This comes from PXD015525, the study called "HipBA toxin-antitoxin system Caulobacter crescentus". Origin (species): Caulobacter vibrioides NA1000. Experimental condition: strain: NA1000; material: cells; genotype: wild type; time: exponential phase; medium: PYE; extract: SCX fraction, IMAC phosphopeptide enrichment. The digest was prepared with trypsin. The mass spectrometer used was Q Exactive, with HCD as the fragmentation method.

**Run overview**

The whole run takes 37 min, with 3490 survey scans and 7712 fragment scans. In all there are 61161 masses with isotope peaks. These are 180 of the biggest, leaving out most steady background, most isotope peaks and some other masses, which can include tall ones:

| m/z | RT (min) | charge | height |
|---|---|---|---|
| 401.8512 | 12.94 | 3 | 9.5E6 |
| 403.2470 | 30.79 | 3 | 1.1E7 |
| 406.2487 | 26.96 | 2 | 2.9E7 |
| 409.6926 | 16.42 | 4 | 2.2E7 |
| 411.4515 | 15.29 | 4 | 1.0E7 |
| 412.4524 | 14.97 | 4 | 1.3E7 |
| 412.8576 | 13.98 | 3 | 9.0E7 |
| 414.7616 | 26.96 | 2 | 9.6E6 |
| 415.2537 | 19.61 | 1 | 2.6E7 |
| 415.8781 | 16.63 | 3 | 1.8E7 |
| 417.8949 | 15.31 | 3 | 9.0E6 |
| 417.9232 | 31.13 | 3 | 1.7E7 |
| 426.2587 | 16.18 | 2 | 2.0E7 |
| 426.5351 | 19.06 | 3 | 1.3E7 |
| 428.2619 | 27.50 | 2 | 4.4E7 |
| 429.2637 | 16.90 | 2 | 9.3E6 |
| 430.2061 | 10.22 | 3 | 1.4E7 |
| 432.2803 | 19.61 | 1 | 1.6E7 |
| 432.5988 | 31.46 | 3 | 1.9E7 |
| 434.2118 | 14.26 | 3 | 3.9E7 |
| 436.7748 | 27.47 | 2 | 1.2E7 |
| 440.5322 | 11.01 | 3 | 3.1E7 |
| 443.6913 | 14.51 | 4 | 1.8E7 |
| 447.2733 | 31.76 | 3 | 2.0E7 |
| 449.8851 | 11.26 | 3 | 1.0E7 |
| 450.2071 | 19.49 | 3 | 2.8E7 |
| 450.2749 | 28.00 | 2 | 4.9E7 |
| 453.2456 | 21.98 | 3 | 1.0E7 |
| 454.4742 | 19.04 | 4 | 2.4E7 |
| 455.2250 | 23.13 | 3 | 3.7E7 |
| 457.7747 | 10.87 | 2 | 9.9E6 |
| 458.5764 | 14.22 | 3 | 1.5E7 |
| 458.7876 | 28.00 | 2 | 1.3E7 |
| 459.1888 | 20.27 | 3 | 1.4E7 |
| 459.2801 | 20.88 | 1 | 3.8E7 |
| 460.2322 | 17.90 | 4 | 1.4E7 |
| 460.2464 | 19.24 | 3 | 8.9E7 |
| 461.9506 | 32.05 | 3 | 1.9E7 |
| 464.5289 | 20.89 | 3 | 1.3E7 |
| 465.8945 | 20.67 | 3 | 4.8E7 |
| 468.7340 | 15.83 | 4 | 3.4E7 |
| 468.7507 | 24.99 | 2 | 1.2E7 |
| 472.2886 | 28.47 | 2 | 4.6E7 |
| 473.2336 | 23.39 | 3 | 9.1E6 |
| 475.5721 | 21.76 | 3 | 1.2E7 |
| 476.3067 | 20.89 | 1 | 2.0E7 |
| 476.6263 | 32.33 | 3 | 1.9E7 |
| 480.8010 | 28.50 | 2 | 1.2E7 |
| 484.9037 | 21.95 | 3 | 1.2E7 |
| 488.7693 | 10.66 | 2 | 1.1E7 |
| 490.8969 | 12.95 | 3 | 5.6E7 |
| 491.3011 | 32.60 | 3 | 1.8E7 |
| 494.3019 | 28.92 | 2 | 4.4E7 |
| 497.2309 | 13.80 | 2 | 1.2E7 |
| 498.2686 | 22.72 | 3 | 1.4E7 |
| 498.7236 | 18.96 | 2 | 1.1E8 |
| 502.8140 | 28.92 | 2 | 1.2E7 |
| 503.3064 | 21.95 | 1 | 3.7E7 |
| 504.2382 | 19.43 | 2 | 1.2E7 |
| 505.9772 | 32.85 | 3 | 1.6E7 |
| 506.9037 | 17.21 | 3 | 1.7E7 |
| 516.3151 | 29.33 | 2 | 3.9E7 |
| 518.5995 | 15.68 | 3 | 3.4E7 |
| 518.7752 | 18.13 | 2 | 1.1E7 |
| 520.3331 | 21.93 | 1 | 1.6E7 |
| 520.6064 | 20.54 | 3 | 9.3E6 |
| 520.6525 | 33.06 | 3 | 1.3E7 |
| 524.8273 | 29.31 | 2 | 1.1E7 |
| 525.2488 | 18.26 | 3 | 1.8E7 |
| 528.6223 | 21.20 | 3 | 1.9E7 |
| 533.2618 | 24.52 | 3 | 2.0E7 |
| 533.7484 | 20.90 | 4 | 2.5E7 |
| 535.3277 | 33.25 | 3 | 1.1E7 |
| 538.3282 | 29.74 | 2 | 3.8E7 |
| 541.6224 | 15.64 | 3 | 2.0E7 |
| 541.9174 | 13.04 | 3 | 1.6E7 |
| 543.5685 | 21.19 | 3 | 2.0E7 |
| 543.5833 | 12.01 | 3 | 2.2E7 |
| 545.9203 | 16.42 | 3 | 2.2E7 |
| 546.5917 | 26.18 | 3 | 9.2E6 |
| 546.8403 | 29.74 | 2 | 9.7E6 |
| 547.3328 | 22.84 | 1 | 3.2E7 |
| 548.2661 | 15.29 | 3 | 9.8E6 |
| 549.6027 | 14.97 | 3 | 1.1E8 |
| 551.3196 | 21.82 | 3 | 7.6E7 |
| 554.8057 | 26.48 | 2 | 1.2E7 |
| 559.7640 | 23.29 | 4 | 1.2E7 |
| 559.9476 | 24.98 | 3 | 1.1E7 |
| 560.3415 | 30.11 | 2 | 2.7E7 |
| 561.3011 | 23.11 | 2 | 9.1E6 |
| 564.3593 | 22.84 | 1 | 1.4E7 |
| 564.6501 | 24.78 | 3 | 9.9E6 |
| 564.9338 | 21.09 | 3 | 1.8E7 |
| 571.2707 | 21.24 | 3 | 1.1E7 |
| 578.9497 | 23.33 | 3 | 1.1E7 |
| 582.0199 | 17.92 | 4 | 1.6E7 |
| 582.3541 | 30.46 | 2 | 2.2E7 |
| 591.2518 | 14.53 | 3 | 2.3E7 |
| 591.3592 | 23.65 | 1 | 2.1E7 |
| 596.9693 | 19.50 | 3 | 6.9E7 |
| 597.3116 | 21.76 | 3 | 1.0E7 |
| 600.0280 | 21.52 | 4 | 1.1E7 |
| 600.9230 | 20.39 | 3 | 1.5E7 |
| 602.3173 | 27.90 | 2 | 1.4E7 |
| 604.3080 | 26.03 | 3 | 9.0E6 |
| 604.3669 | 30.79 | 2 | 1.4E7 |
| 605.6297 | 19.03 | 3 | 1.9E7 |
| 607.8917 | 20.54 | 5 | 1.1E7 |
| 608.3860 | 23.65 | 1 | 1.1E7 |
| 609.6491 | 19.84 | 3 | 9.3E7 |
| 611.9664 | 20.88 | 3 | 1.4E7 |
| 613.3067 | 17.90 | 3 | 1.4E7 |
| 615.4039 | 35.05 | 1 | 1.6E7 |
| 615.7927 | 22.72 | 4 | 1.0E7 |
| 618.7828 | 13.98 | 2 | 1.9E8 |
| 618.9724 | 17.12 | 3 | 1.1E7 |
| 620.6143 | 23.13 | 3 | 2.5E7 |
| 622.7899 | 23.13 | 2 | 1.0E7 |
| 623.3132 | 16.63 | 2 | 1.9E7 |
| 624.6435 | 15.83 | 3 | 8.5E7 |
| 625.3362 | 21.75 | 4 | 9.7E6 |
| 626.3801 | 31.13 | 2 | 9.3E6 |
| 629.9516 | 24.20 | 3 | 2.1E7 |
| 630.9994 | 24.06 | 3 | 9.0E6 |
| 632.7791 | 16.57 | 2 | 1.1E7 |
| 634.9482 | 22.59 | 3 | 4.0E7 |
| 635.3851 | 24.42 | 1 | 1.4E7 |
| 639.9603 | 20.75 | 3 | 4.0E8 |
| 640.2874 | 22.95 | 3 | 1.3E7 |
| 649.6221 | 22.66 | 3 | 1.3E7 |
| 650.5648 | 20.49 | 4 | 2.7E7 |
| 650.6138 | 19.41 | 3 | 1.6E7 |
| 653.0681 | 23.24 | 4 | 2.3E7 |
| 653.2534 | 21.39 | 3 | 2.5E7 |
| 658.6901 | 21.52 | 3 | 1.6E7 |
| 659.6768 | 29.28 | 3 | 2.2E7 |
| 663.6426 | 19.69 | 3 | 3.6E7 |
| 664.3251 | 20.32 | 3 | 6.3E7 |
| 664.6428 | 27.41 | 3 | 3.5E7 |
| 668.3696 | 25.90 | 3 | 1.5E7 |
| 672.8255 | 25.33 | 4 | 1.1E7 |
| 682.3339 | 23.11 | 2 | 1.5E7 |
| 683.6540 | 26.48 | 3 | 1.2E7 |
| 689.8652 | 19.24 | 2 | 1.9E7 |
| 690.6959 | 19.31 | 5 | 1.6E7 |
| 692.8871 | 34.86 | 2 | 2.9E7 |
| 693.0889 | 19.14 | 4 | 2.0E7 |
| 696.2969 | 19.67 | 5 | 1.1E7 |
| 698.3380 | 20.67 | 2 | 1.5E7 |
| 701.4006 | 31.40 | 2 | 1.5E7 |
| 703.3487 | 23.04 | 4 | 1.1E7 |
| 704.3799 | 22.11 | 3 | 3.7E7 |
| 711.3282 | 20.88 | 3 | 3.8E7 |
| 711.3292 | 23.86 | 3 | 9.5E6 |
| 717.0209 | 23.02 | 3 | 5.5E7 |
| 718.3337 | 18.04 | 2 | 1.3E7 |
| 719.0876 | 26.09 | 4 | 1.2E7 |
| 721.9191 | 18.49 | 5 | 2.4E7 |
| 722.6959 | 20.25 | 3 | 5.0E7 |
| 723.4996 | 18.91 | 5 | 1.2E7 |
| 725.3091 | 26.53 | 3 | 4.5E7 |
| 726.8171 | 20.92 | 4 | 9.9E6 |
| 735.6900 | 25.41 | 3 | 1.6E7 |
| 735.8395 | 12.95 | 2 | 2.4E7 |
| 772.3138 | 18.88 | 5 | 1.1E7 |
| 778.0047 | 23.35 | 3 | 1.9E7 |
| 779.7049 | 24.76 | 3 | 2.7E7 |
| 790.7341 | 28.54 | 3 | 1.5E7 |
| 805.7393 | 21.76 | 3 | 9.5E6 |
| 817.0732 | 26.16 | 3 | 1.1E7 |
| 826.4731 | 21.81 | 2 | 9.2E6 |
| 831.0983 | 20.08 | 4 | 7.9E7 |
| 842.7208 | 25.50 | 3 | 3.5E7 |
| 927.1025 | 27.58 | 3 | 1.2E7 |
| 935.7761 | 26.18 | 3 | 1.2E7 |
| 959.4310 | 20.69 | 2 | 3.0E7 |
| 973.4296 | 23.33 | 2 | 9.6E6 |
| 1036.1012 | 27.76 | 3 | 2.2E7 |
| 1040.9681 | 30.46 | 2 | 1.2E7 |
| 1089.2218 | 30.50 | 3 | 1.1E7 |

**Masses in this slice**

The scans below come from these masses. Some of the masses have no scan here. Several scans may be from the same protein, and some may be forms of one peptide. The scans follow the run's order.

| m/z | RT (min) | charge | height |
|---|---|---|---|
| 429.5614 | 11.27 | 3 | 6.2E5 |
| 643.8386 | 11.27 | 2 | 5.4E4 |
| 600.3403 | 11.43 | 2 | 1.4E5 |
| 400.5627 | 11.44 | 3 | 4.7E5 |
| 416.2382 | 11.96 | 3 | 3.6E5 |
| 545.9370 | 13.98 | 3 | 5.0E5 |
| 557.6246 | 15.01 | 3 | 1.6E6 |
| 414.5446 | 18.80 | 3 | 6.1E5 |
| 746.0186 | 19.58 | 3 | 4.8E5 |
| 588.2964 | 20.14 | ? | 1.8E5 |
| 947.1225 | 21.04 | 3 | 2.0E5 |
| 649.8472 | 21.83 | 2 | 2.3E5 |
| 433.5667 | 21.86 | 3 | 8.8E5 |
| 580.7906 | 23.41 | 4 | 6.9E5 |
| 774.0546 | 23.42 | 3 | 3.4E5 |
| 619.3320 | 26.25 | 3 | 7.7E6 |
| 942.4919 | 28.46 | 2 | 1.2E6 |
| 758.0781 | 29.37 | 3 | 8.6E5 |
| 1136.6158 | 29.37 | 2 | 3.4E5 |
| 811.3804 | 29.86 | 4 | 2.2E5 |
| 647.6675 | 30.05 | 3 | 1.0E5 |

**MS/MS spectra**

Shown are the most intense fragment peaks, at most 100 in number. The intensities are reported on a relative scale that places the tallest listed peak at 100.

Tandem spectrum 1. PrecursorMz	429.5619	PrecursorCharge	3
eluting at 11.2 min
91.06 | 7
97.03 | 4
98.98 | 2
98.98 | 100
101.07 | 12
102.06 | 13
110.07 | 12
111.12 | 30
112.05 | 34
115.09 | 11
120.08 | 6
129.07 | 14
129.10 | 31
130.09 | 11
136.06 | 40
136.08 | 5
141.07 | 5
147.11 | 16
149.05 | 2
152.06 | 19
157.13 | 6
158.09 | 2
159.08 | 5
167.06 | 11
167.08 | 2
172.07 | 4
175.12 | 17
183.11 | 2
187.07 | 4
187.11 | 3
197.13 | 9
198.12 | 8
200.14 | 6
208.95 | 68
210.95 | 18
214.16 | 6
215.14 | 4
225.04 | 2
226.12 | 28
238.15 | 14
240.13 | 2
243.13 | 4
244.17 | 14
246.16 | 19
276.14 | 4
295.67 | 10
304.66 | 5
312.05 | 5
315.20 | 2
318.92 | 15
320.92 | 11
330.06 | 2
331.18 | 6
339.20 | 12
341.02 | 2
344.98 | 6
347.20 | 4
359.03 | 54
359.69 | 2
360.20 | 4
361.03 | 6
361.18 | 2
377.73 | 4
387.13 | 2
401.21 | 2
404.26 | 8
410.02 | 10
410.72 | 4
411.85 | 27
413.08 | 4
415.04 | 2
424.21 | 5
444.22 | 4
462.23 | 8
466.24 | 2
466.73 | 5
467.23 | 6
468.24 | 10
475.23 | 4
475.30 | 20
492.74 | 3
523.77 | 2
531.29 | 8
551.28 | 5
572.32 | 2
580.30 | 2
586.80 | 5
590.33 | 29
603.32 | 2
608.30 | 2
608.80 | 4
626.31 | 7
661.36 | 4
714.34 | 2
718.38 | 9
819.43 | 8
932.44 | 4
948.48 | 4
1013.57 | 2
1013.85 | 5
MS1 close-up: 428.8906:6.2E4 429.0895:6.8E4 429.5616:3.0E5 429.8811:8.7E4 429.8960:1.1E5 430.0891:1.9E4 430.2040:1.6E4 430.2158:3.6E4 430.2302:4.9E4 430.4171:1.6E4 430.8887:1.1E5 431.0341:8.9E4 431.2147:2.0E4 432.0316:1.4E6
Putative peptide: PQIETGADATRK
P(correct): 0.99
Alternatives: none
Source protein: DNA-directed RNA polymerase subunit alpha (rpoA, B8H4F8)
Identified fragments:
m/z 101.07: immonium Q
m/z 102.06: immonium E
m/z 129.10: y(1)-18
m/z 130.09: y(1)-17
m/z 147.11: y(1)
m/z 198.12: a(2)
m/z 226.12: b(2)
m/z 238.15: y(4)(2+)
m/z 295.67: y(5)(2+)
m/z 331.18: y(6)(2+)
m/z 339.20: b(3)
m/z 359.69: y(7)(2+)
m/z 401.21: y(8)-18(2+)
m/z 404.26: y(3)
m/z 444.22: DATR internal
m/z 468.24: b(4)
m/z 475.30: y(4)
m/z 531.29: y(10)(2+)
m/z 551.28: b(5)-18
m/z 572.32: y(5)-18
m/z 586.80: y(11)-17(2+)
m/z 590.33: y(5)
m/z 608.30: b(6)-18
m/z 626.31: b(6)
m/z 661.36: y(6)
m/z 718.38: y(7)
m/z 819.43: y(8)
m/z 948.48: y(9)

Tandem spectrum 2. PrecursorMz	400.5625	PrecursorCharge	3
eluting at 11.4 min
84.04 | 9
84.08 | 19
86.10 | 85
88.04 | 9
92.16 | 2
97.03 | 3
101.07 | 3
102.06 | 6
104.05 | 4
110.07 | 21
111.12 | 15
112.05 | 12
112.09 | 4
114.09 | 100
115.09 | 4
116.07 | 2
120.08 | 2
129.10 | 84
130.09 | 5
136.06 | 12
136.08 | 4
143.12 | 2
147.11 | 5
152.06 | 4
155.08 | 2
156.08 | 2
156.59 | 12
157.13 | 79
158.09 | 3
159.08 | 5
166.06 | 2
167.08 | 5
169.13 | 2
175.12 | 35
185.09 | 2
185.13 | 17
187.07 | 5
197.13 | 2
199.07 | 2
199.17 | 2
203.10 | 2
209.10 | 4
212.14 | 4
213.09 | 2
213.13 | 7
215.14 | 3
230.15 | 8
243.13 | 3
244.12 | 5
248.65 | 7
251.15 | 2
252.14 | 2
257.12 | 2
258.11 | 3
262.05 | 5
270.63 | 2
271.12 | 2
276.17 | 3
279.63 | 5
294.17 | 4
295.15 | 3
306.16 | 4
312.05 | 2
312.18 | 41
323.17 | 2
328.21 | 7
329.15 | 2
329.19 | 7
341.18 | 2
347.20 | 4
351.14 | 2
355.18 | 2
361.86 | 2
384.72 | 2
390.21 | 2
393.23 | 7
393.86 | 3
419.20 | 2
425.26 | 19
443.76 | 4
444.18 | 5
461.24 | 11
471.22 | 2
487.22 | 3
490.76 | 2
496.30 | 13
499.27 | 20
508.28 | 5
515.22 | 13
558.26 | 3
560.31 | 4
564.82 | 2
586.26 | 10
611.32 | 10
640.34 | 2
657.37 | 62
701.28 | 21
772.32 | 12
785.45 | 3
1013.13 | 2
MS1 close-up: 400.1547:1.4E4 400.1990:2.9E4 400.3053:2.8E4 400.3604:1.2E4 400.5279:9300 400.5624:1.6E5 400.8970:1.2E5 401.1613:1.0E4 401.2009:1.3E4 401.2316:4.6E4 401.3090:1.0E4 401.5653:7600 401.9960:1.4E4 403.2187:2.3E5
Putative peptide: ALETKPVNATR
P(correct): 0.99
Alternatives: none
Source protein: Transketolase (CCNA_03735, A0A0H3CFS6)
Identified fragments:
m/z 84.04: immonium E-18
m/z 84.08: immonium K-17
m/z 86.10: immonium L/I
m/z 102.06: immonium E
m/z 112.09: immonium R-17
m/z 157.13: a(2)
m/z 158.09: y(1)-17
m/z 175.12: y(1)
m/z 185.13: b(2)
m/z 276.17: y(2)
m/z 329.19: y(6)(2+)
m/z 347.20: y(3)
m/z 384.72: y(7)-17(2+)
m/z 393.23: y(7)(2+)
m/z 443.76: y(8)(2+)
m/z 461.24: y(4)
m/z 499.27: y(9)-18(2+)
m/z 508.28: y(9)(2+)
m/z 560.31: y(5)
m/z 564.82: y(10)(2+)
m/z 640.34: y(6)-17
m/z 657.37: y(6)
m/z 785.45: y(7)

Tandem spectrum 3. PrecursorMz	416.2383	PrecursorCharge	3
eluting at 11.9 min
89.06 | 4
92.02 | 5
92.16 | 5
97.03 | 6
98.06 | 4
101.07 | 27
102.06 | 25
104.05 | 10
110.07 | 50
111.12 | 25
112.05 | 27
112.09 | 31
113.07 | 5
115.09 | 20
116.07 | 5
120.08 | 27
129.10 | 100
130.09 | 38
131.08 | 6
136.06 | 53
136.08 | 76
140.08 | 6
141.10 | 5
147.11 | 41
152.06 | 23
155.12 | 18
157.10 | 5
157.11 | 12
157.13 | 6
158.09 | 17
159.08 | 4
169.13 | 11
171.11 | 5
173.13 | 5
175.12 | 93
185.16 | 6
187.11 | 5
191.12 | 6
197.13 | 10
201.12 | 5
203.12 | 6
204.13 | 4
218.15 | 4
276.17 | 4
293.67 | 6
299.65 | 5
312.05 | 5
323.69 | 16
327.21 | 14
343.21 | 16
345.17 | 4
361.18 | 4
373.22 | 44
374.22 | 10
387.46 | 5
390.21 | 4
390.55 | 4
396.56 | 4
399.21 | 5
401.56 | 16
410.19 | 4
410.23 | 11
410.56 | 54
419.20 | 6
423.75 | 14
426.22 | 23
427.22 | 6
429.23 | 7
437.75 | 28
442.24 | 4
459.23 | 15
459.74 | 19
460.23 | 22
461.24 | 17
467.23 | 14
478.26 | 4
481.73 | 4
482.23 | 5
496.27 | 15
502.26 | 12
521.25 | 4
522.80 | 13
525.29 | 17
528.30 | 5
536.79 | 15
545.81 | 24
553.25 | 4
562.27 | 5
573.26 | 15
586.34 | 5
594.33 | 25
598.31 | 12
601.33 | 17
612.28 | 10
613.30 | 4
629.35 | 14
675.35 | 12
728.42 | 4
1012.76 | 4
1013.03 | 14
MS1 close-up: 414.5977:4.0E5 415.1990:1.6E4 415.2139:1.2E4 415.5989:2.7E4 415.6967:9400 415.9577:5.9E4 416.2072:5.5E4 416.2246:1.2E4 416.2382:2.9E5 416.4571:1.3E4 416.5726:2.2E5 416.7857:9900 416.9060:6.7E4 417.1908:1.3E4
Putative peptide: RVAYRVEPTR
P(correct): 0.99
Alternatives: none
Source protein: DNA-directed RNA polymerase subunit alpha (rpoA, B8H4F8)
Identified fragments:
m/z 102.06: immonium E
m/z 112.09: immonium R-17
m/z 120.08: b(2)-17(2+)
m/z 136.08: immonium Y
m/z 157.11: y(1)-18
m/z 158.09: y(1)-17
m/z 175.12: y(1)
m/z 276.17: y(2)
m/z 323.69: b(5)(2+)
m/z 327.21: b(3)
m/z 373.22: y(3)
m/z 410.23: p-18(3+)
m/z 410.56: p-17(3+)
m/z 427.22: VEPT internal
m/z 429.23: b(7)-17(2+)
m/z 437.75: b(7)(2+)
m/z 496.27: y(8)(2+)
m/z 502.26: y(4)
m/z 536.79: b(9)(2+)
m/z 545.81: y(9)(2+)
m/z 601.33: y(5)
m/z 629.35: b(5)-17
m/z 728.42: b(6)-17

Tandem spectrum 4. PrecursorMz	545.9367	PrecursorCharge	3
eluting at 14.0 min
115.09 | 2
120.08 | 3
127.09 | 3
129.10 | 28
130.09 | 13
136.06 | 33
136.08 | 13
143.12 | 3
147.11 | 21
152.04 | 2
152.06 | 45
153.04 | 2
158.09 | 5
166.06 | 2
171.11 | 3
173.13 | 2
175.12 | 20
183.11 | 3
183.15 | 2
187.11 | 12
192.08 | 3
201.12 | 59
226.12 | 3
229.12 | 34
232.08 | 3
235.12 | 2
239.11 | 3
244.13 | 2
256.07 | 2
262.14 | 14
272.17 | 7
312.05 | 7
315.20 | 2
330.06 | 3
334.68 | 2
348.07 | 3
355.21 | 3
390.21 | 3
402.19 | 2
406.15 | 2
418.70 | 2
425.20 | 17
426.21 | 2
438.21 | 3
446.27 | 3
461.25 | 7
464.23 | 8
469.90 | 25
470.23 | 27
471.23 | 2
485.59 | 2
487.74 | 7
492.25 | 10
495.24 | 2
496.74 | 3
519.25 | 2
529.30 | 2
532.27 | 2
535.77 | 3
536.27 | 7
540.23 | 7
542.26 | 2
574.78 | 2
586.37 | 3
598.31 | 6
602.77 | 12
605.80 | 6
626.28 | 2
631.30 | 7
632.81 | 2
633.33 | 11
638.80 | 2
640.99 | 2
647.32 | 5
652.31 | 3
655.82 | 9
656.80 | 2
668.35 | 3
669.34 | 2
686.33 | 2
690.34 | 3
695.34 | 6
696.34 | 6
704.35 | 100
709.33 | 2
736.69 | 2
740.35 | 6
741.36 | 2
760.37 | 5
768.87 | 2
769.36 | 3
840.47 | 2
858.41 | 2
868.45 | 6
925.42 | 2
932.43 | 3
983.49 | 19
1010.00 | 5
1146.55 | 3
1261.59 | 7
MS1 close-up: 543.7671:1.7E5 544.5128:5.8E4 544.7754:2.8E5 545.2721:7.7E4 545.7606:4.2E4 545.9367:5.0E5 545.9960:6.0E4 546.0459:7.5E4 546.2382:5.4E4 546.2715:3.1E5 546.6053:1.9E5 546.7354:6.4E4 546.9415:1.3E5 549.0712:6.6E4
Putative peptide: VEPTRQGQSLDYDK
P(correct): 0.99
Alternatives: none
Source protein: DNA-directed RNA polymerase subunit alpha (rpoA, B8H4F8)
Identified fragments:
m/z 129.10: y(1)-18
m/z 130.09: y(1)-17
m/z 136.08: immonium Y
m/z 147.11: y(1)
m/z 201.12: a(2)
m/z 229.12: b(2)
m/z 244.13: y(2)-18
m/z 262.14: y(2)
m/z 355.21: PTR internal
m/z 425.20: y(3)
m/z 469.90: y(12)(3+)
m/z 470.23: y(12)(3+) iso1
m/z 492.25: b(9)(2+)
m/z 540.23: y(4)
m/z 647.32: y(11)-17(2+)
m/z 655.82: y(11)(2+)
m/z 668.35: PTRQGQ internal
m/z 695.34: y(12)-18(2+)
m/z 704.35: y(12)(2+)
m/z 740.35: y(6)
m/z 768.87: y(13)(2+)
m/z 769.36: y(13)(2+) iso1
m/z 925.42: y(8)
m/z 983.49: b(9)

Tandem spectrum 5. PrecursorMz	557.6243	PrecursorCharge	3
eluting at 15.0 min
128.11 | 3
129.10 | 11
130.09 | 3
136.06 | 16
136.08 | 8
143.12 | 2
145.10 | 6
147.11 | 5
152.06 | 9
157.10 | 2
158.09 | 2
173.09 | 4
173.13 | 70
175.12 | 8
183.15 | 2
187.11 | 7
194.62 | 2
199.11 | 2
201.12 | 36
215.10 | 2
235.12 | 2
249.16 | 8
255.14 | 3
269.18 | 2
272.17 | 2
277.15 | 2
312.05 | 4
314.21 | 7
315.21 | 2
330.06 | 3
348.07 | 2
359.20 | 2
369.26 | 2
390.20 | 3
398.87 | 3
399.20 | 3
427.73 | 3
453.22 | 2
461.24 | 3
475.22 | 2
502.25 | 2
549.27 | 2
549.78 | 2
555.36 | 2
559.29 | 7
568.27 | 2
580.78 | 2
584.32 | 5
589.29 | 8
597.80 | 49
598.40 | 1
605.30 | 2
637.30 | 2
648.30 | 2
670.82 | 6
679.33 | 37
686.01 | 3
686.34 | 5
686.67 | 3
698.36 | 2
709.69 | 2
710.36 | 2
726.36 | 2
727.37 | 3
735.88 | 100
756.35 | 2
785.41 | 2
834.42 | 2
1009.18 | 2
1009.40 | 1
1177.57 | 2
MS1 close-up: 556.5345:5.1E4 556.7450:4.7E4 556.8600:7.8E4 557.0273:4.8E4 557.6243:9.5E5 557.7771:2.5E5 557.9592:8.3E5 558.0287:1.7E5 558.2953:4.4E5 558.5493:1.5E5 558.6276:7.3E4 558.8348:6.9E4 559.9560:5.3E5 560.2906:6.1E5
Putative peptide: TVIYPNERNPQSPR
P(correct): 0.99
Alternatives: none
Source protein: NADH-quinone oxidoreductase subunit I (nuoI, Q9A6Y4)
Identified fragments:
m/z 136.08: immonium Y
m/z 158.09: y(1)-17
m/z 173.13: a(2)
m/z 175.12: y(1)
m/z 201.12: b(2)
m/z 249.16: IY-28 internal
m/z 255.14: y(2)-17
m/z 272.17: y(2)
m/z 277.15: IY internal
m/z 314.21: b(3)
m/z 359.20: y(3)
m/z 427.73: y(7)(2+)
m/z 453.22: y(11)(3+)
m/z 549.27: y(9)(2+)
m/z 584.32: y(5)
m/z 589.29: y(10)-17(2+)
m/z 597.80: y(10)(2+)
m/z 670.82: y(11)-17(2+)
m/z 679.33: y(11)(2+)
m/z 698.36: y(6)
m/z 727.37: y(12)-17(2+)
m/z 735.88: y(12)(2+)
m/z 785.41: y(13)(2+)
m/z 1177.57: y(10)-17

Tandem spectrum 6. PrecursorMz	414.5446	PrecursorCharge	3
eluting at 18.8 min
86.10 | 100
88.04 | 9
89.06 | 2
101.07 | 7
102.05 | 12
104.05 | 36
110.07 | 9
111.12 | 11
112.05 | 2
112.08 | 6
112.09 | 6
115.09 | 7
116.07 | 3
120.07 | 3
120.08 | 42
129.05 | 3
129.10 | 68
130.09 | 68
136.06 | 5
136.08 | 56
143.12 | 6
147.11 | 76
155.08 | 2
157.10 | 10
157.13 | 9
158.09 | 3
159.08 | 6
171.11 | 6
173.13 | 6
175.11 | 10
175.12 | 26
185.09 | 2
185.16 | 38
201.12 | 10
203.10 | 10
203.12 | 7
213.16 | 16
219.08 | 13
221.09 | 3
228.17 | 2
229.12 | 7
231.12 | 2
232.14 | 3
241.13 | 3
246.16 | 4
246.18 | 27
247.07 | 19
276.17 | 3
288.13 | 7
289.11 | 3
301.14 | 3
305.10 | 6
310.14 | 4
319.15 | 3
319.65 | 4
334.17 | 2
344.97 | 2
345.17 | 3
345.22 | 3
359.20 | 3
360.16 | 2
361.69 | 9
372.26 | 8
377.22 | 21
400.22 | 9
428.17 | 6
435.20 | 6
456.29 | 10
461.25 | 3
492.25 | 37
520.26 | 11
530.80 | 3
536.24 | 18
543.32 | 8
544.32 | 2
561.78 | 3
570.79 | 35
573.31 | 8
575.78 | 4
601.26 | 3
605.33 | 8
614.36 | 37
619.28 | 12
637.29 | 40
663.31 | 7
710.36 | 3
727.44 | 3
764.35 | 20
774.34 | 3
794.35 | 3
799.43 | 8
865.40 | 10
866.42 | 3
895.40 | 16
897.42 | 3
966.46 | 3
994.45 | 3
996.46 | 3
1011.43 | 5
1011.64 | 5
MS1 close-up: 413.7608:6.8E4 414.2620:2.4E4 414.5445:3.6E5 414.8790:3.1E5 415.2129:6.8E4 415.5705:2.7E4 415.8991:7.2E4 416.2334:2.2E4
Putative peptide: TTRYDIDMVK
P(correct): 0.99
Alternatives: none
Source protein: NADH-quinone oxidoreductase subunit I (nuoI, Q9A6Y4)
Identified fragments:
m/z 86.10: immonium L/I
m/z 88.04: immonium D
m/z 104.05: immonium M
m/z 112.09: immonium R-17
m/z 129.10: y(1)-18
m/z 130.09: y(1)-17
m/z 136.08: immonium Y
m/z 147.11: y(1)
m/z 175.11: a(2)
m/z 185.09: b(2)-18
m/z 201.12: DI-28 internal
m/z 203.10: b(2)
m/z 203.12: MV-28 internal
m/z 219.08: DM-28 internal
m/z 228.17: y(2)-18
m/z 229.12: DI internal
m/z 231.12: MV internal
m/z 246.18: y(2)
m/z 247.07: DM internal
m/z 310.14: b(5)-18(2+)
m/z 319.15: b(5)(2+)
m/z 359.20: b(3)
m/z 360.16: IDM internal
m/z 377.22: y(3)
m/z 435.20: RYD internal
m/z 492.25: y(4)
m/z 520.26: y(8)(2+)
m/z 536.24: TRYD internal
m/z 561.78: y(9)-18(2+)
m/z 570.79: y(9)(2+)
m/z 605.33: y(5)
m/z 619.28: b(5)-18
m/z 637.29: b(5)
m/z 865.40: b(7)
Apparently also in the isolation window: VLASPLAR (2+), giving y(1) 175.12, b(2) 213.16, y(2) 246.16, y(4) 456.29, y(5) 543.32, y(6) 614.36, y(7) 727.44

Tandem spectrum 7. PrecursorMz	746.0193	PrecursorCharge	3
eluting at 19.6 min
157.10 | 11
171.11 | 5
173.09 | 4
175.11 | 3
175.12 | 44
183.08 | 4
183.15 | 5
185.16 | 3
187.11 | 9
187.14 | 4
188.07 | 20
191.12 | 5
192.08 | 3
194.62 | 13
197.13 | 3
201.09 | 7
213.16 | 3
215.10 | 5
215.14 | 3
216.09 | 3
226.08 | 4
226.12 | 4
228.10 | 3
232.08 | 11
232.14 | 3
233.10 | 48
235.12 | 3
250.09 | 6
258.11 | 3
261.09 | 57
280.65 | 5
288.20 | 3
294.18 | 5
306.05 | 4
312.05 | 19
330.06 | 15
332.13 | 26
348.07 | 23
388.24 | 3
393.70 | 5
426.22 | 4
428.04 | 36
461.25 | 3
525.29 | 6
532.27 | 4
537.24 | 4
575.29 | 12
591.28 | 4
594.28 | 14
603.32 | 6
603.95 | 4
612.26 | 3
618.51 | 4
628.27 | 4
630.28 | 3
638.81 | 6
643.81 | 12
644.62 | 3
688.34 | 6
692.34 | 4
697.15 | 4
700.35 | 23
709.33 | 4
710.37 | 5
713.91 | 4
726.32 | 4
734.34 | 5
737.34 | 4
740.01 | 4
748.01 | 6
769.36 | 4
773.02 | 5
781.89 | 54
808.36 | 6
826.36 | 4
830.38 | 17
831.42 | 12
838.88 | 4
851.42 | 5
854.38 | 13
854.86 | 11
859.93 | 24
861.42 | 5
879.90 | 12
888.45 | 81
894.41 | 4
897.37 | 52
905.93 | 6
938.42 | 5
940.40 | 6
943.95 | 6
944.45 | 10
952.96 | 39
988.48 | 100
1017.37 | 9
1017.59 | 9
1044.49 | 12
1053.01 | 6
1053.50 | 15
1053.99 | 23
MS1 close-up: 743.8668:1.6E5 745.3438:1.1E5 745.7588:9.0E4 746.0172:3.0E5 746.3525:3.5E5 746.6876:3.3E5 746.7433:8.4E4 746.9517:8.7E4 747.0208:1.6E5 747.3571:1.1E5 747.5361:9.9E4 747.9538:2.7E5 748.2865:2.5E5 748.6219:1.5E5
Putative peptide: MEAEGGVYLVNEQQNARGDR
P(correct): 0.99
Alternatives: none
Source protein: OstA-like protein (CCNA_03715, A0A0H3CDU2)
Identified fragments:
m/z 157.10: GV internal
m/z 173.09: EA-28 internal
m/z 175.12: y(1)
m/z 183.08: EA-18 internal
m/z 185.16: LV-28 internal
m/z 201.09: EA internal
m/z 213.16: LV internal
m/z 233.10: a(2)
m/z 258.11: EQ internal
m/z 261.09: b(2)
m/z 332.13: b(3)
m/z 594.28: y(10)(2+)
m/z 643.81: y(11)(2+)
m/z 688.34: y(6)
m/z 700.35: y(12)(2+)
m/z 740.01: p-18(3+)
m/z 781.89: y(13)(2+)
m/z 831.42: y(14)(2+)
m/z 851.42: y(15)-17(2+)
m/z 859.93: y(15)(2+)
m/z 888.45: y(16)(2+)
m/z 943.95: y(17)-18(2+)
m/z 944.45: y(8)
m/z 952.96: y(17)(2+)
m/z 988.48: y(18)(2+)
m/z 1044.49: y(19)-17(2+)
m/z 1053.01: y(19)(2+)

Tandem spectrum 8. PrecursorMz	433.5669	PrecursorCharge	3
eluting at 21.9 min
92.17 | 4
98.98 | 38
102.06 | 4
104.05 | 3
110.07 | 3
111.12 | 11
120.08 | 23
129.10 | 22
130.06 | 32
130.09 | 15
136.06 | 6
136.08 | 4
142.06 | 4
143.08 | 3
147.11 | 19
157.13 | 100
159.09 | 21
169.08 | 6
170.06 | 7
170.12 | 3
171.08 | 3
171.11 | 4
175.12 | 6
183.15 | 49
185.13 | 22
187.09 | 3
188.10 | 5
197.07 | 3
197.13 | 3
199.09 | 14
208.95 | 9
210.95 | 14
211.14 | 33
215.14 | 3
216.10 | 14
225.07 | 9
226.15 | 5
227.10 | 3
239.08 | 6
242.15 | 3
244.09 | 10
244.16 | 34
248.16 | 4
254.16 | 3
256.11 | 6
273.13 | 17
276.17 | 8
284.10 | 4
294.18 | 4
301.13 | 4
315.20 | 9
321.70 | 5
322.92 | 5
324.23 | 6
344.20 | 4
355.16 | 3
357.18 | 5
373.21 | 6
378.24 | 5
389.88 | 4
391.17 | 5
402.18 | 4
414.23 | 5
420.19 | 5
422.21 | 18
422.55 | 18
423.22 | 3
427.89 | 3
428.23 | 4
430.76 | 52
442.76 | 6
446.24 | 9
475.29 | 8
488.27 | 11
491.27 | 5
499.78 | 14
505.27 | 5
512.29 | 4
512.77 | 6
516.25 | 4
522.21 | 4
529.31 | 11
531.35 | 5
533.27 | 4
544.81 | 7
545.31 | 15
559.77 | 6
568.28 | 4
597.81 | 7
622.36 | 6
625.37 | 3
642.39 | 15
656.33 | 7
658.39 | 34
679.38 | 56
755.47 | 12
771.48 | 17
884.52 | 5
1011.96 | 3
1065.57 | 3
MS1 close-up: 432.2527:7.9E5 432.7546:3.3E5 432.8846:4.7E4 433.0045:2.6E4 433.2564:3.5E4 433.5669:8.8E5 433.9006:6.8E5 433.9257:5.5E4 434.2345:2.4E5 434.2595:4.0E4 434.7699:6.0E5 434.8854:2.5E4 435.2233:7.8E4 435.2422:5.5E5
Putative peptide: NWNELIRPEK
P(correct): 0.95
Alternatives: none
Source protein: DNA-directed RNA polymerase subunit alpha (rpoA, B8H4F8)
Identified fragments:
m/z 102.06: immonium E
m/z 129.10: y(1)-18
m/z 130.09: y(1)-17
m/z 147.11: y(1)
m/z 159.09: immonium W
m/z 273.13: a(2)
m/z 284.10: b(2)-17
m/z 301.13: b(2)
m/z 321.70: y(5)(2+)
m/z 373.21: y(3)
m/z 378.24: y(6)(2+)
m/z 427.89: p-17(3+)
m/z 428.23: p-17(3+) iso1
m/z 442.76: y(7)(2+)
m/z 491.27: y(8)-17(2+)
m/z 499.78: y(8)(2+)
m/z 512.29: y(4)-17
m/z 529.31: y(4)
m/z 568.28: b(9)-17(2+)
m/z 625.37: y(5)-17
m/z 642.39: y(5)
m/z 755.47: y(6)
m/z 884.52: y(7)

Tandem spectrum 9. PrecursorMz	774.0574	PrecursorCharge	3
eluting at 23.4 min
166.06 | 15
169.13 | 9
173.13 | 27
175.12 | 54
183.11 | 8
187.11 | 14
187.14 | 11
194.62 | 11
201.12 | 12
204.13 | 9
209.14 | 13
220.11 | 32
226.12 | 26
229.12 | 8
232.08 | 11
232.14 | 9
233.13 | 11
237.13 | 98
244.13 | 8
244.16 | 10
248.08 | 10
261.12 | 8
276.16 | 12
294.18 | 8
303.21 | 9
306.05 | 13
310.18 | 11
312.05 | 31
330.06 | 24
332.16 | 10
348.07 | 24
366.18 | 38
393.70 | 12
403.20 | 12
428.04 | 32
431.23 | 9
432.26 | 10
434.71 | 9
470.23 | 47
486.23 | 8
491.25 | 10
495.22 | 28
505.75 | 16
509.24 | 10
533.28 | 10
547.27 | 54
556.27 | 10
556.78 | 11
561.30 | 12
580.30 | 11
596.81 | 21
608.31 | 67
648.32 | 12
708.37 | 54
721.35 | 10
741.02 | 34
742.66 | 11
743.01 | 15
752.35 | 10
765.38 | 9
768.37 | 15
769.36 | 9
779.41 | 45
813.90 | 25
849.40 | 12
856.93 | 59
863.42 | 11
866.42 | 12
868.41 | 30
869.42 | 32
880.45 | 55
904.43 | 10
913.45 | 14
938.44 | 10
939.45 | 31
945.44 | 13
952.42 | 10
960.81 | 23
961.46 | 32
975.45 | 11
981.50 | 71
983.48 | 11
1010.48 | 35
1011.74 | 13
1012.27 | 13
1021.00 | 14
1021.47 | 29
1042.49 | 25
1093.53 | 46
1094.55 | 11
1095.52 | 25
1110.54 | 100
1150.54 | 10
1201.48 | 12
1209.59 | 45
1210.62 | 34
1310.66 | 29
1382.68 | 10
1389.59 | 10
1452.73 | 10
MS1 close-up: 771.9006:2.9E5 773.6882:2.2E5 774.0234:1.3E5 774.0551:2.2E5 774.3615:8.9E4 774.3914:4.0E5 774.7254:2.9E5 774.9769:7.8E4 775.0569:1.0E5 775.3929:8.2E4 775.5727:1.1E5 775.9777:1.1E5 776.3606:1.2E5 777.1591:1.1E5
Putative peptide: VHEELPYAATVETTAFEERK
P(correct): 0.99
Alternatives: none
Source protein: GTPase Era (era, B8H630)
Identified fragments:
m/z 173.13: TV-28 internal
m/z 183.11: TV-18 internal
m/z 201.12: TV internal
m/z 209.14: a(2)
m/z 226.12: AAT-18 internal
m/z 229.12: VE internal
m/z 233.13: PY-28 internal
m/z 237.13: b(2)
m/z 244.13: AAT internal
m/z 261.12: PY internal
m/z 303.21: y(2)
m/z 332.16: PYA internal
m/z 366.18: b(3)
m/z 403.20: PYAA internal
m/z 432.26: y(3)
m/z 434.71: b(7)(2+)
m/z 470.23: b(8)(2+)
m/z 491.25: y(8)(2+)
m/z 495.22: b(4)
m/z 505.75: b(9)(2+)
m/z 509.24: HEEL internal
m/z 547.27: b(10)-18(2+)
m/z 556.27: b(10)(2+)
m/z 556.78: b(10)(2+) iso1
m/z 561.30: y(4)
m/z 596.81: b(11)-18(2+)
m/z 608.31: b(5)
m/z 708.37: y(5)
m/z 741.02: y(19)(3+)
m/z 768.37: p-17(3+)
m/z 779.41: y(6)
m/z 856.93: y(15)(2+)
m/z 863.42: y(7)-17
m/z 868.41: b(7)
m/z 880.45: y(7)
m/z 939.45: b(8)
m/z 981.50: y(8)
m/z 1010.48: b(9)
m/z 1093.53: b(10)-18
m/z 1110.54: y(9)
m/z 1209.59: y(10)
m/z 1210.62: b(11)
m/z 1310.66: y(11)
m/z 1452.73: y(13)

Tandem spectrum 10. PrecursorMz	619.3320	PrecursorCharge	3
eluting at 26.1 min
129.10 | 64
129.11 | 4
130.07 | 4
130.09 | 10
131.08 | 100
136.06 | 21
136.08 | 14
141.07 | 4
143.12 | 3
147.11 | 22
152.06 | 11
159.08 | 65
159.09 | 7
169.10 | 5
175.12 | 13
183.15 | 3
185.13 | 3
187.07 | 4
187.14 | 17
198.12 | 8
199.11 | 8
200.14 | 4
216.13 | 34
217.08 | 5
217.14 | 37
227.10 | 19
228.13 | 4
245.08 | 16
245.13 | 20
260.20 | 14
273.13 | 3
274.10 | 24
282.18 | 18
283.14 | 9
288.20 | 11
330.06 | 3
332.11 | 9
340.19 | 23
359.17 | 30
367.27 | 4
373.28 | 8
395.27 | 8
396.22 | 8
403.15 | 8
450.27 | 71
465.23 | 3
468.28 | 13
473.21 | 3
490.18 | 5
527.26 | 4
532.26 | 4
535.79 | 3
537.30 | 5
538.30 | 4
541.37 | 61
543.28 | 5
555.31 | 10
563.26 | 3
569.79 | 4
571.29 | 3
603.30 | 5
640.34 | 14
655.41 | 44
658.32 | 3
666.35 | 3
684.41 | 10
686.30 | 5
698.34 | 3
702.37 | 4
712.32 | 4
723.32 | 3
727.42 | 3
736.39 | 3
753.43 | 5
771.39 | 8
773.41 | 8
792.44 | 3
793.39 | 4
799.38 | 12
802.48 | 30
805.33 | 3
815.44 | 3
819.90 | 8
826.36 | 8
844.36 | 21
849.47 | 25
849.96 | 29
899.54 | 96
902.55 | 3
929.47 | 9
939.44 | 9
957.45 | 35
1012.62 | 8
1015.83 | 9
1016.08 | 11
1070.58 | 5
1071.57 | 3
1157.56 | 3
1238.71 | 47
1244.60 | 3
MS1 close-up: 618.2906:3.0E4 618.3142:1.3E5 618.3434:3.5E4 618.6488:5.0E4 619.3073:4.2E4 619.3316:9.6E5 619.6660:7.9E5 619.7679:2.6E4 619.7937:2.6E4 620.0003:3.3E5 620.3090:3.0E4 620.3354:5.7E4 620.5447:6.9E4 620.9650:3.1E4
Putative peptide: SADESKPELPFNPALLK
P(correct): 0.99
Alternatives: none
Source protein: DNA-directed RNA polymerase subunit alpha (rpoA, B8H4F8)
Identified fragments:
m/z 129.10: y(1)-18
m/z 130.09: y(1)-17
m/z 131.08: a(2)
m/z 141.07: b(2)-18
m/z 147.11: y(1)
m/z 159.08: b(2)
m/z 169.10: PA internal
m/z 185.13: AL internal
m/z 187.07: AD internal
m/z 187.14: y(3)(2+)
m/z 198.12: SK-18 internal
m/z 199.11: PE-28 internal
m/z 216.13: SK internal
m/z 217.08: ES internal
m/z 217.14: PF-28 internal
m/z 227.10: PE internal
m/z 245.08: DE internal
m/z 245.13: PF internal
m/z 260.20: y(2)
m/z 274.10: b(3)
m/z 282.18: PAL internal
m/z 283.14: NPA internal
m/z 332.11: DES internal
m/z 340.19: PEL internal
m/z 359.17: PFN internal
m/z 373.28: y(3)
m/z 395.27: PALL internal
m/z 396.22: NPAL internal
m/z 403.15: b(4)
m/z 450.27: y(8)(2+)
m/z 468.28: KPEL internal
m/z 490.18: b(5)
m/z 527.26: PFNPA internal
m/z 541.37: y(5)
m/z 640.34: PFNPAL internal
m/z 655.41: y(6)
m/z 727.42: y(13)(2+)
m/z 802.48: y(7)
m/z 826.36: b(8)-18
m/z 844.36: b(8)
m/z 849.47: y(15)(2+)
m/z 899.54: y(8)
m/z 939.44: b(9)-18
m/z 957.45: b(9)
m/z 1012.62: y(9)
m/z 1238.71: y(11)

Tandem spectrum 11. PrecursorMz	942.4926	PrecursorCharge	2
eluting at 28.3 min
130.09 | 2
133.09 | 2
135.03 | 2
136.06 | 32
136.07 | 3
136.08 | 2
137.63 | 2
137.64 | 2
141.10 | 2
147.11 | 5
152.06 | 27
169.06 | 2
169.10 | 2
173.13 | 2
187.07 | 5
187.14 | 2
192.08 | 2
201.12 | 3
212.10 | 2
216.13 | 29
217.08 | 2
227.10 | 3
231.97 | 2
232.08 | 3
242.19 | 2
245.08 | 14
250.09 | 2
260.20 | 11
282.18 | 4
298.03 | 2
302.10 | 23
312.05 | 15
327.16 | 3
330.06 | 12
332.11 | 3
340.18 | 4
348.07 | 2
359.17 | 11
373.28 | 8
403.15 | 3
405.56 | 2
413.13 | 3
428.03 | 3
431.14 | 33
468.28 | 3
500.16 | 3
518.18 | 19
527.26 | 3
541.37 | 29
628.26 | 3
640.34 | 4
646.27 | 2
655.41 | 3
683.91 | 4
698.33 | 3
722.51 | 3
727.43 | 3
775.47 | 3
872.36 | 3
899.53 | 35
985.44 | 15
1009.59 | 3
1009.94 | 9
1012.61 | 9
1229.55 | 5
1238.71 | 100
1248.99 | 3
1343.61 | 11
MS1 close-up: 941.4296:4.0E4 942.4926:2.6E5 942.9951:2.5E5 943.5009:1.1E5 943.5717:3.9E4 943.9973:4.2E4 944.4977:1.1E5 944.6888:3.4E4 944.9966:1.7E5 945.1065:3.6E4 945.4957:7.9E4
Relative to scan 10, the neutral mass is about 28.00 Da heavier. Shared peaks include that scan's y(1), y(2), y(3), y(5), y(6), y(8) and y(11). Shifted by that mass: scan 10's b(2) to 187.07, b(3) to 302.10, b(4) to 431.14, b(5) to 518.18, b(8) to 872.36.
Putative peptide: [Formyl]-SADESKPELPFNPALLK
P(correct): 0.85
Alternatives: none
Source protein: DNA-directed RNA polymerase subunit alpha (rpoA, B8H4F8)
Identified fragments:
m/z 130.09: y(1)-17
m/z 141.10: PA-28 internal
m/z 147.11: y(1)
m/z 169.06: b(2)-18
m/z 169.10: PA internal
m/z 187.07: b(2)
m/z 212.10: NP internal
m/z 216.13: SK internal
m/z 217.08: ES internal
m/z 227.10: PE internal
m/z 242.19: y(2)-18
m/z 245.08: DE internal
m/z 260.20: y(2)
m/z 282.18: PAL internal
m/z 302.10: b(3)
m/z 332.11: DES internal
m/z 340.18: PEL internal
m/z 359.17: PFN internal
m/z 373.28: y(3)
m/z 403.15: a(4)
m/z 413.13: b(4)-18
m/z 431.14: b(4)
m/z 468.28: KPEL internal
m/z 500.16: b(5)-18
m/z 518.18: b(5)
m/z 527.26: PFNPA internal
m/z 541.37: y(5)
m/z 628.26: b(6)-18
m/z 646.27: b(6)
m/z 655.41: y(6)
m/z 683.91: y(12)(2+)
m/z 872.36: b(8)
m/z 899.53: y(8)
m/z 985.44: b(9)
m/z 1238.71: y(11)
m/z 1343.61: b(12)

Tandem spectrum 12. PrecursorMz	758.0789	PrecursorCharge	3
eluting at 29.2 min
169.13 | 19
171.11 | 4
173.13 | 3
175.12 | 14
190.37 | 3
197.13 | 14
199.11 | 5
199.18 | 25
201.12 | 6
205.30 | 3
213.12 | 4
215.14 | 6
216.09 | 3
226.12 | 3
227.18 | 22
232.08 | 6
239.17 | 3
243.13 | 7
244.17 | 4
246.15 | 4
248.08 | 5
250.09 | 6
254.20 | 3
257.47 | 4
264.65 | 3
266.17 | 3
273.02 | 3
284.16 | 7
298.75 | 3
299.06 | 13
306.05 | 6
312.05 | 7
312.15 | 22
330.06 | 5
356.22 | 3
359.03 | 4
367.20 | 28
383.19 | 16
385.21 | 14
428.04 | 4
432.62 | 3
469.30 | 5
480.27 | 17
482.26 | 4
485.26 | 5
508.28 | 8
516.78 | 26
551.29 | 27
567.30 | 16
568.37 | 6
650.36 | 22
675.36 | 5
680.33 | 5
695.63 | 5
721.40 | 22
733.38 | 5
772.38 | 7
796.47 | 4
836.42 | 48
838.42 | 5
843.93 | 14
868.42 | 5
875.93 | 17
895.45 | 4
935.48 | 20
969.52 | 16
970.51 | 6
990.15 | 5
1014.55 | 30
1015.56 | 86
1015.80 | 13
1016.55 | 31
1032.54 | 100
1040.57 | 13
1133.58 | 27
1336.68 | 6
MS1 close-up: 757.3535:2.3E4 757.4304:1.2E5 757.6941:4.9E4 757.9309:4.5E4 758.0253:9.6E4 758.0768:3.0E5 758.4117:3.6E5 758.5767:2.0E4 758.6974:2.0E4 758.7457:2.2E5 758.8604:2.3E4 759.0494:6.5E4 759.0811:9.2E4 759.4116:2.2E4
Putative peptide: LILEVETNGAVTPVDAVAYAAR
P(correct): 0.99
Alternatives: none
Source protein: DNA-directed RNA polymerase subunit alpha (rpoA, B8H4F8)
Identified fragments:
m/z 169.13: PV-28 internal
m/z 171.11: AV internal
m/z 173.13: VT-28 internal
m/z 175.12: y(1)
m/z 197.13: PV internal
m/z 199.11: TP internal
m/z 199.18: a(2)
m/z 201.12: VT internal
m/z 215.14: LE-28 internal
m/z 227.18: b(2)
m/z 243.13: LE internal
m/z 246.15: y(2)
m/z 312.15: PVD internal
m/z 356.22: ILE internal
m/z 383.19: PVDA internal
m/z 385.21: VDAV internal
m/z 469.30: b(4)
m/z 482.26: PVDAV internal
m/z 516.78: y(10)(2+)
m/z 551.29: y(5)
m/z 567.30: y(11)(2+)
m/z 568.37: b(5)
m/z 650.36: y(6)
m/z 721.40: y(7)
m/z 836.42: y(8)
m/z 843.93: y(17)-18(2+)
m/z 935.48: y(9)
m/z 969.52: b(9)
m/z 1032.54: y(10)
m/z 1040.57: b(10)
m/z 1133.58: y(11)

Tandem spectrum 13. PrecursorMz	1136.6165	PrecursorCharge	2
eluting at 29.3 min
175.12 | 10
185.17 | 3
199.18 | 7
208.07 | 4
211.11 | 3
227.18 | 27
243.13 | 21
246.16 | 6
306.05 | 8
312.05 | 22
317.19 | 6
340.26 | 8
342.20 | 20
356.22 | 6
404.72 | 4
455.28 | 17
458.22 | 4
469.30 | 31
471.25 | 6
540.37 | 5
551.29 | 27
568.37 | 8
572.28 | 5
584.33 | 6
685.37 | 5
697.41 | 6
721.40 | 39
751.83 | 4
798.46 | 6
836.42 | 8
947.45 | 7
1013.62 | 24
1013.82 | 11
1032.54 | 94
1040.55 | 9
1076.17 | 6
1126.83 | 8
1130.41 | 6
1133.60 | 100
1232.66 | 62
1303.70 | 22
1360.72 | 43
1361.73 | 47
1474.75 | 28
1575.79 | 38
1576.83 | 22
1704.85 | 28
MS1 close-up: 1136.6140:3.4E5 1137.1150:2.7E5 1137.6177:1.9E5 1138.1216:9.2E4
The same neutral mass as scan 12, at another charge and at about the same time. Recurring here: that scan's b(5), y(1), y(2), y(5), y(7), y(8), y(10) and y(11).
Putative peptide: LILEVETNGAVTPVDAVAYAAR
P(correct): 0.99
Alternatives: none
Source protein: DNA-directed RNA polymerase subunit alpha (rpoA, B8H4F8)
Identified fragments:
m/z 175.12: y(1)
m/z 199.18: a(2)
m/z 227.18: b(2)
m/z 243.13: LE internal
m/z 246.16: y(2)
m/z 317.19: y(3)
m/z 340.26: b(3)
m/z 342.20: LEV internal
m/z 356.22: ILE internal
m/z 455.28: ILEV internal
m/z 469.30: b(4)
m/z 540.37: a(5)
m/z 551.29: y(5)
m/z 568.37: b(5)
m/z 697.41: b(6)
m/z 721.40: y(7)
m/z 798.46: b(7)
m/z 836.42: y(8)
m/z 1032.54: y(10)
m/z 1040.55: b(10)
m/z 1133.60: y(11)
m/z 1232.66: y(12)
m/z 1303.70: y(13)
m/z 1360.72: y(14)
m/z 1361.73: y(14) iso1
m/z 1474.75: y(15)
m/z 1575.79: y(16)
m/z 1704.85: y(17)

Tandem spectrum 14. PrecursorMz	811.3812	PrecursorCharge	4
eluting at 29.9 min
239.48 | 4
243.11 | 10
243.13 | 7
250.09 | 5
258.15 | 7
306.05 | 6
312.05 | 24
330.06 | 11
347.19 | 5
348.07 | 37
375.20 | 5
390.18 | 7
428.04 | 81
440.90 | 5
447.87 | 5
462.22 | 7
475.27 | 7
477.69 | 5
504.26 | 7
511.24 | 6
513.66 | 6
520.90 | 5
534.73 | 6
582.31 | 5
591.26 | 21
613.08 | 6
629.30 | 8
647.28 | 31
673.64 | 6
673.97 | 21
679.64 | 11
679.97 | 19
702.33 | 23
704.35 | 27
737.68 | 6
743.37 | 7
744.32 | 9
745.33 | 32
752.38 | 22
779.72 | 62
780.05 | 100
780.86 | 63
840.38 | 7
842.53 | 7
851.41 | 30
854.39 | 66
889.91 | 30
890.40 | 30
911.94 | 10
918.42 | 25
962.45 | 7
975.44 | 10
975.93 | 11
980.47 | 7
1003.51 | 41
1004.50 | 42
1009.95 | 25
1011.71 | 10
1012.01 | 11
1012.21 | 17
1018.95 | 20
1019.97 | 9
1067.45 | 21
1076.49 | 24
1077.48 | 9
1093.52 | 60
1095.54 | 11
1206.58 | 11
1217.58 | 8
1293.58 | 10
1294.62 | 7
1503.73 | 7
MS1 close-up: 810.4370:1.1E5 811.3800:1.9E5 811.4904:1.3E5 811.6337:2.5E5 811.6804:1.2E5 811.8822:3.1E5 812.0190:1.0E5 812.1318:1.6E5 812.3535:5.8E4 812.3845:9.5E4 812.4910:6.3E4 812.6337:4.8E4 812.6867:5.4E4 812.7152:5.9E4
Putative peptide: RTGGAADDEGHPEPVAFAGNSINQFLEDAEK
P(correct): 0.99
Alternatives: none
Source protein: Peptide chain release factor 3 (prfC, A0A0H3C769)
Identified fragments:
m/z 243.11: NQ internal
m/z 243.13: LE internal
m/z 258.15: y(2)-18
m/z 347.19: y(3)
m/z 390.18: NQF internal
m/z 462.22: y(4)
m/z 520.90: b(16)(3+)
m/z 591.26: y(5)
m/z 629.30: b(7)
m/z 647.28: b(13)(2+)
m/z 679.64: b(21)(3+)
m/z 679.97: b(21)(3+) iso1
m/z 704.35: y(6)
m/z 744.32: b(8)
m/z 745.33: b(15)(2+)
m/z 780.86: b(16)(2+)
m/z 851.41: y(7)
m/z 854.39: b(17)(2+)
m/z 889.91: b(18)(2+)
m/z 918.42: b(19)(2+)
m/z 962.45: y(8)-17
m/z 975.44: b(20)(2+)
m/z 1009.95: b(21)-18(2+)
m/z 1018.95: b(21)(2+)
m/z 1067.45: b(11)
m/z 1076.49: y(9)-17
m/z 1093.52: y(9)
m/z 1206.58: y(10)

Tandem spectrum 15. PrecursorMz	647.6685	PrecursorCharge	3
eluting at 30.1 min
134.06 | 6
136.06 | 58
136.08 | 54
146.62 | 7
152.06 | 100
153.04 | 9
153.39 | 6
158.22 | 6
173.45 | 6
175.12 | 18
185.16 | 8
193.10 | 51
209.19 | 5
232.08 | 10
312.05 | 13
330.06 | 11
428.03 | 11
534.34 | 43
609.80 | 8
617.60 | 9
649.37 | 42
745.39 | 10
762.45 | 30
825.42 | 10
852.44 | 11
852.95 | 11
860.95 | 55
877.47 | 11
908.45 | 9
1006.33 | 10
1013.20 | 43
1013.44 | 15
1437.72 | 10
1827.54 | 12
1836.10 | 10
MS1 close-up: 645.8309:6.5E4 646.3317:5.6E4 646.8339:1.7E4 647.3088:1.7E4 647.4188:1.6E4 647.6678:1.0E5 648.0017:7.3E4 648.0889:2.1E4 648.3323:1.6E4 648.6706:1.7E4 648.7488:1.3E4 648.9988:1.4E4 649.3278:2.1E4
Putative peptide: GYGERPIYQDLDFLVR
P(correct): 0.90
Alternatives: none
Source protein: Probable ATP-binding protein YbiT (CCNA_01050, A0A0H3C5C8)
Identified fragments:
m/z 136.08: immonium Y
m/z 175.12: y(1)
m/z 193.10: a(2)
m/z 534.34: y(4)
m/z 649.37: y(5)
m/z 762.45: y(6)
m/z 852.44: y(14)-17(2+)
m/z 860.95: y(14)(2+)
m/z 877.47: y(7)

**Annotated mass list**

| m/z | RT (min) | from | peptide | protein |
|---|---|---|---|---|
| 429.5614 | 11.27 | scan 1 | PQIETGADATRK | rpoA |
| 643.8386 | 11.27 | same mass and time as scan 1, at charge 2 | PQIETGADATRK | rpoA |
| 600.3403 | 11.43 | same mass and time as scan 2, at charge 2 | ALETKPVNATR | Transketolase (A0A0H3CFS6) |
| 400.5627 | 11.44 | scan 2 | ALETKPVNATR | Transketolase (A0A0H3CFS6) |
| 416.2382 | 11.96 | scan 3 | RVAYRVEPTR | rpoA |
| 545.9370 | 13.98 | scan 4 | VEPTRQGQSLDYDK | rpoA |
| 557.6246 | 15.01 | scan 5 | TVIYPNERNPQSPR | nuoI |
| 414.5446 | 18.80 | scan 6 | TTRYDIDMVK | nuoI |
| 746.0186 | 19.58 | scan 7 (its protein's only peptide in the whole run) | MEAEGGVYLVNEQQNARGDR | OstA-like protein (A0A0H3CDU2) (rests on one peptide) |
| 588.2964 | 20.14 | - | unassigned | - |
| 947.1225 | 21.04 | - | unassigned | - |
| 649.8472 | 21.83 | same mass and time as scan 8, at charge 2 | NWNELIRPEK | rpoA |
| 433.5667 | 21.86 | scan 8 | NWNELIRPEK | rpoA |
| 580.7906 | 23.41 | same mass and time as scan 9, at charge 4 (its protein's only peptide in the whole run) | VHEELPYAATVETTAFEERK | era (rests on one peptide) |
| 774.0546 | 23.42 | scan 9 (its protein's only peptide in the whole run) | VHEELPYAATVETTAFEERK | era (rests on one peptide) |
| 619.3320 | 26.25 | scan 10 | SADESKPELPFNPALLK | rpoA |
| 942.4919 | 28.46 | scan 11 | [Formyl]-SADESKPELPFNPALLK | rpoA |
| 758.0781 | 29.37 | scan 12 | LILEVETNGAVTPVDAVAYAAR | rpoA |
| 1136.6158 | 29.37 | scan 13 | LILEVETNGAVTPVDAVAYAAR | rpoA |
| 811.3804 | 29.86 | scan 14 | RTGGAADDEGHPEPVAFAGNSINQFLEDAEK | prfC |
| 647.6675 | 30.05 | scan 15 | GYGERPIYQDLDFLVR | Probable ATP-binding protein YbiT (A0A0H3C5C8) |

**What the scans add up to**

- Scans 1, 3, 4, 8, 10, 11, 12 and 13: 6 peptides of DNA-directed RNA polymerase subunit alpha (rpoA, B8H4F8). These scans cover residues 5-26, 181-221 and 240-256 of its 338 residues.
- Scans 5 and 6: 2 peptides of NADH-quinone oxidoreductase subunit I (nuoI, Q9A6Y4). These scans cover residues 34-47 and 93-102 of its 163 residues.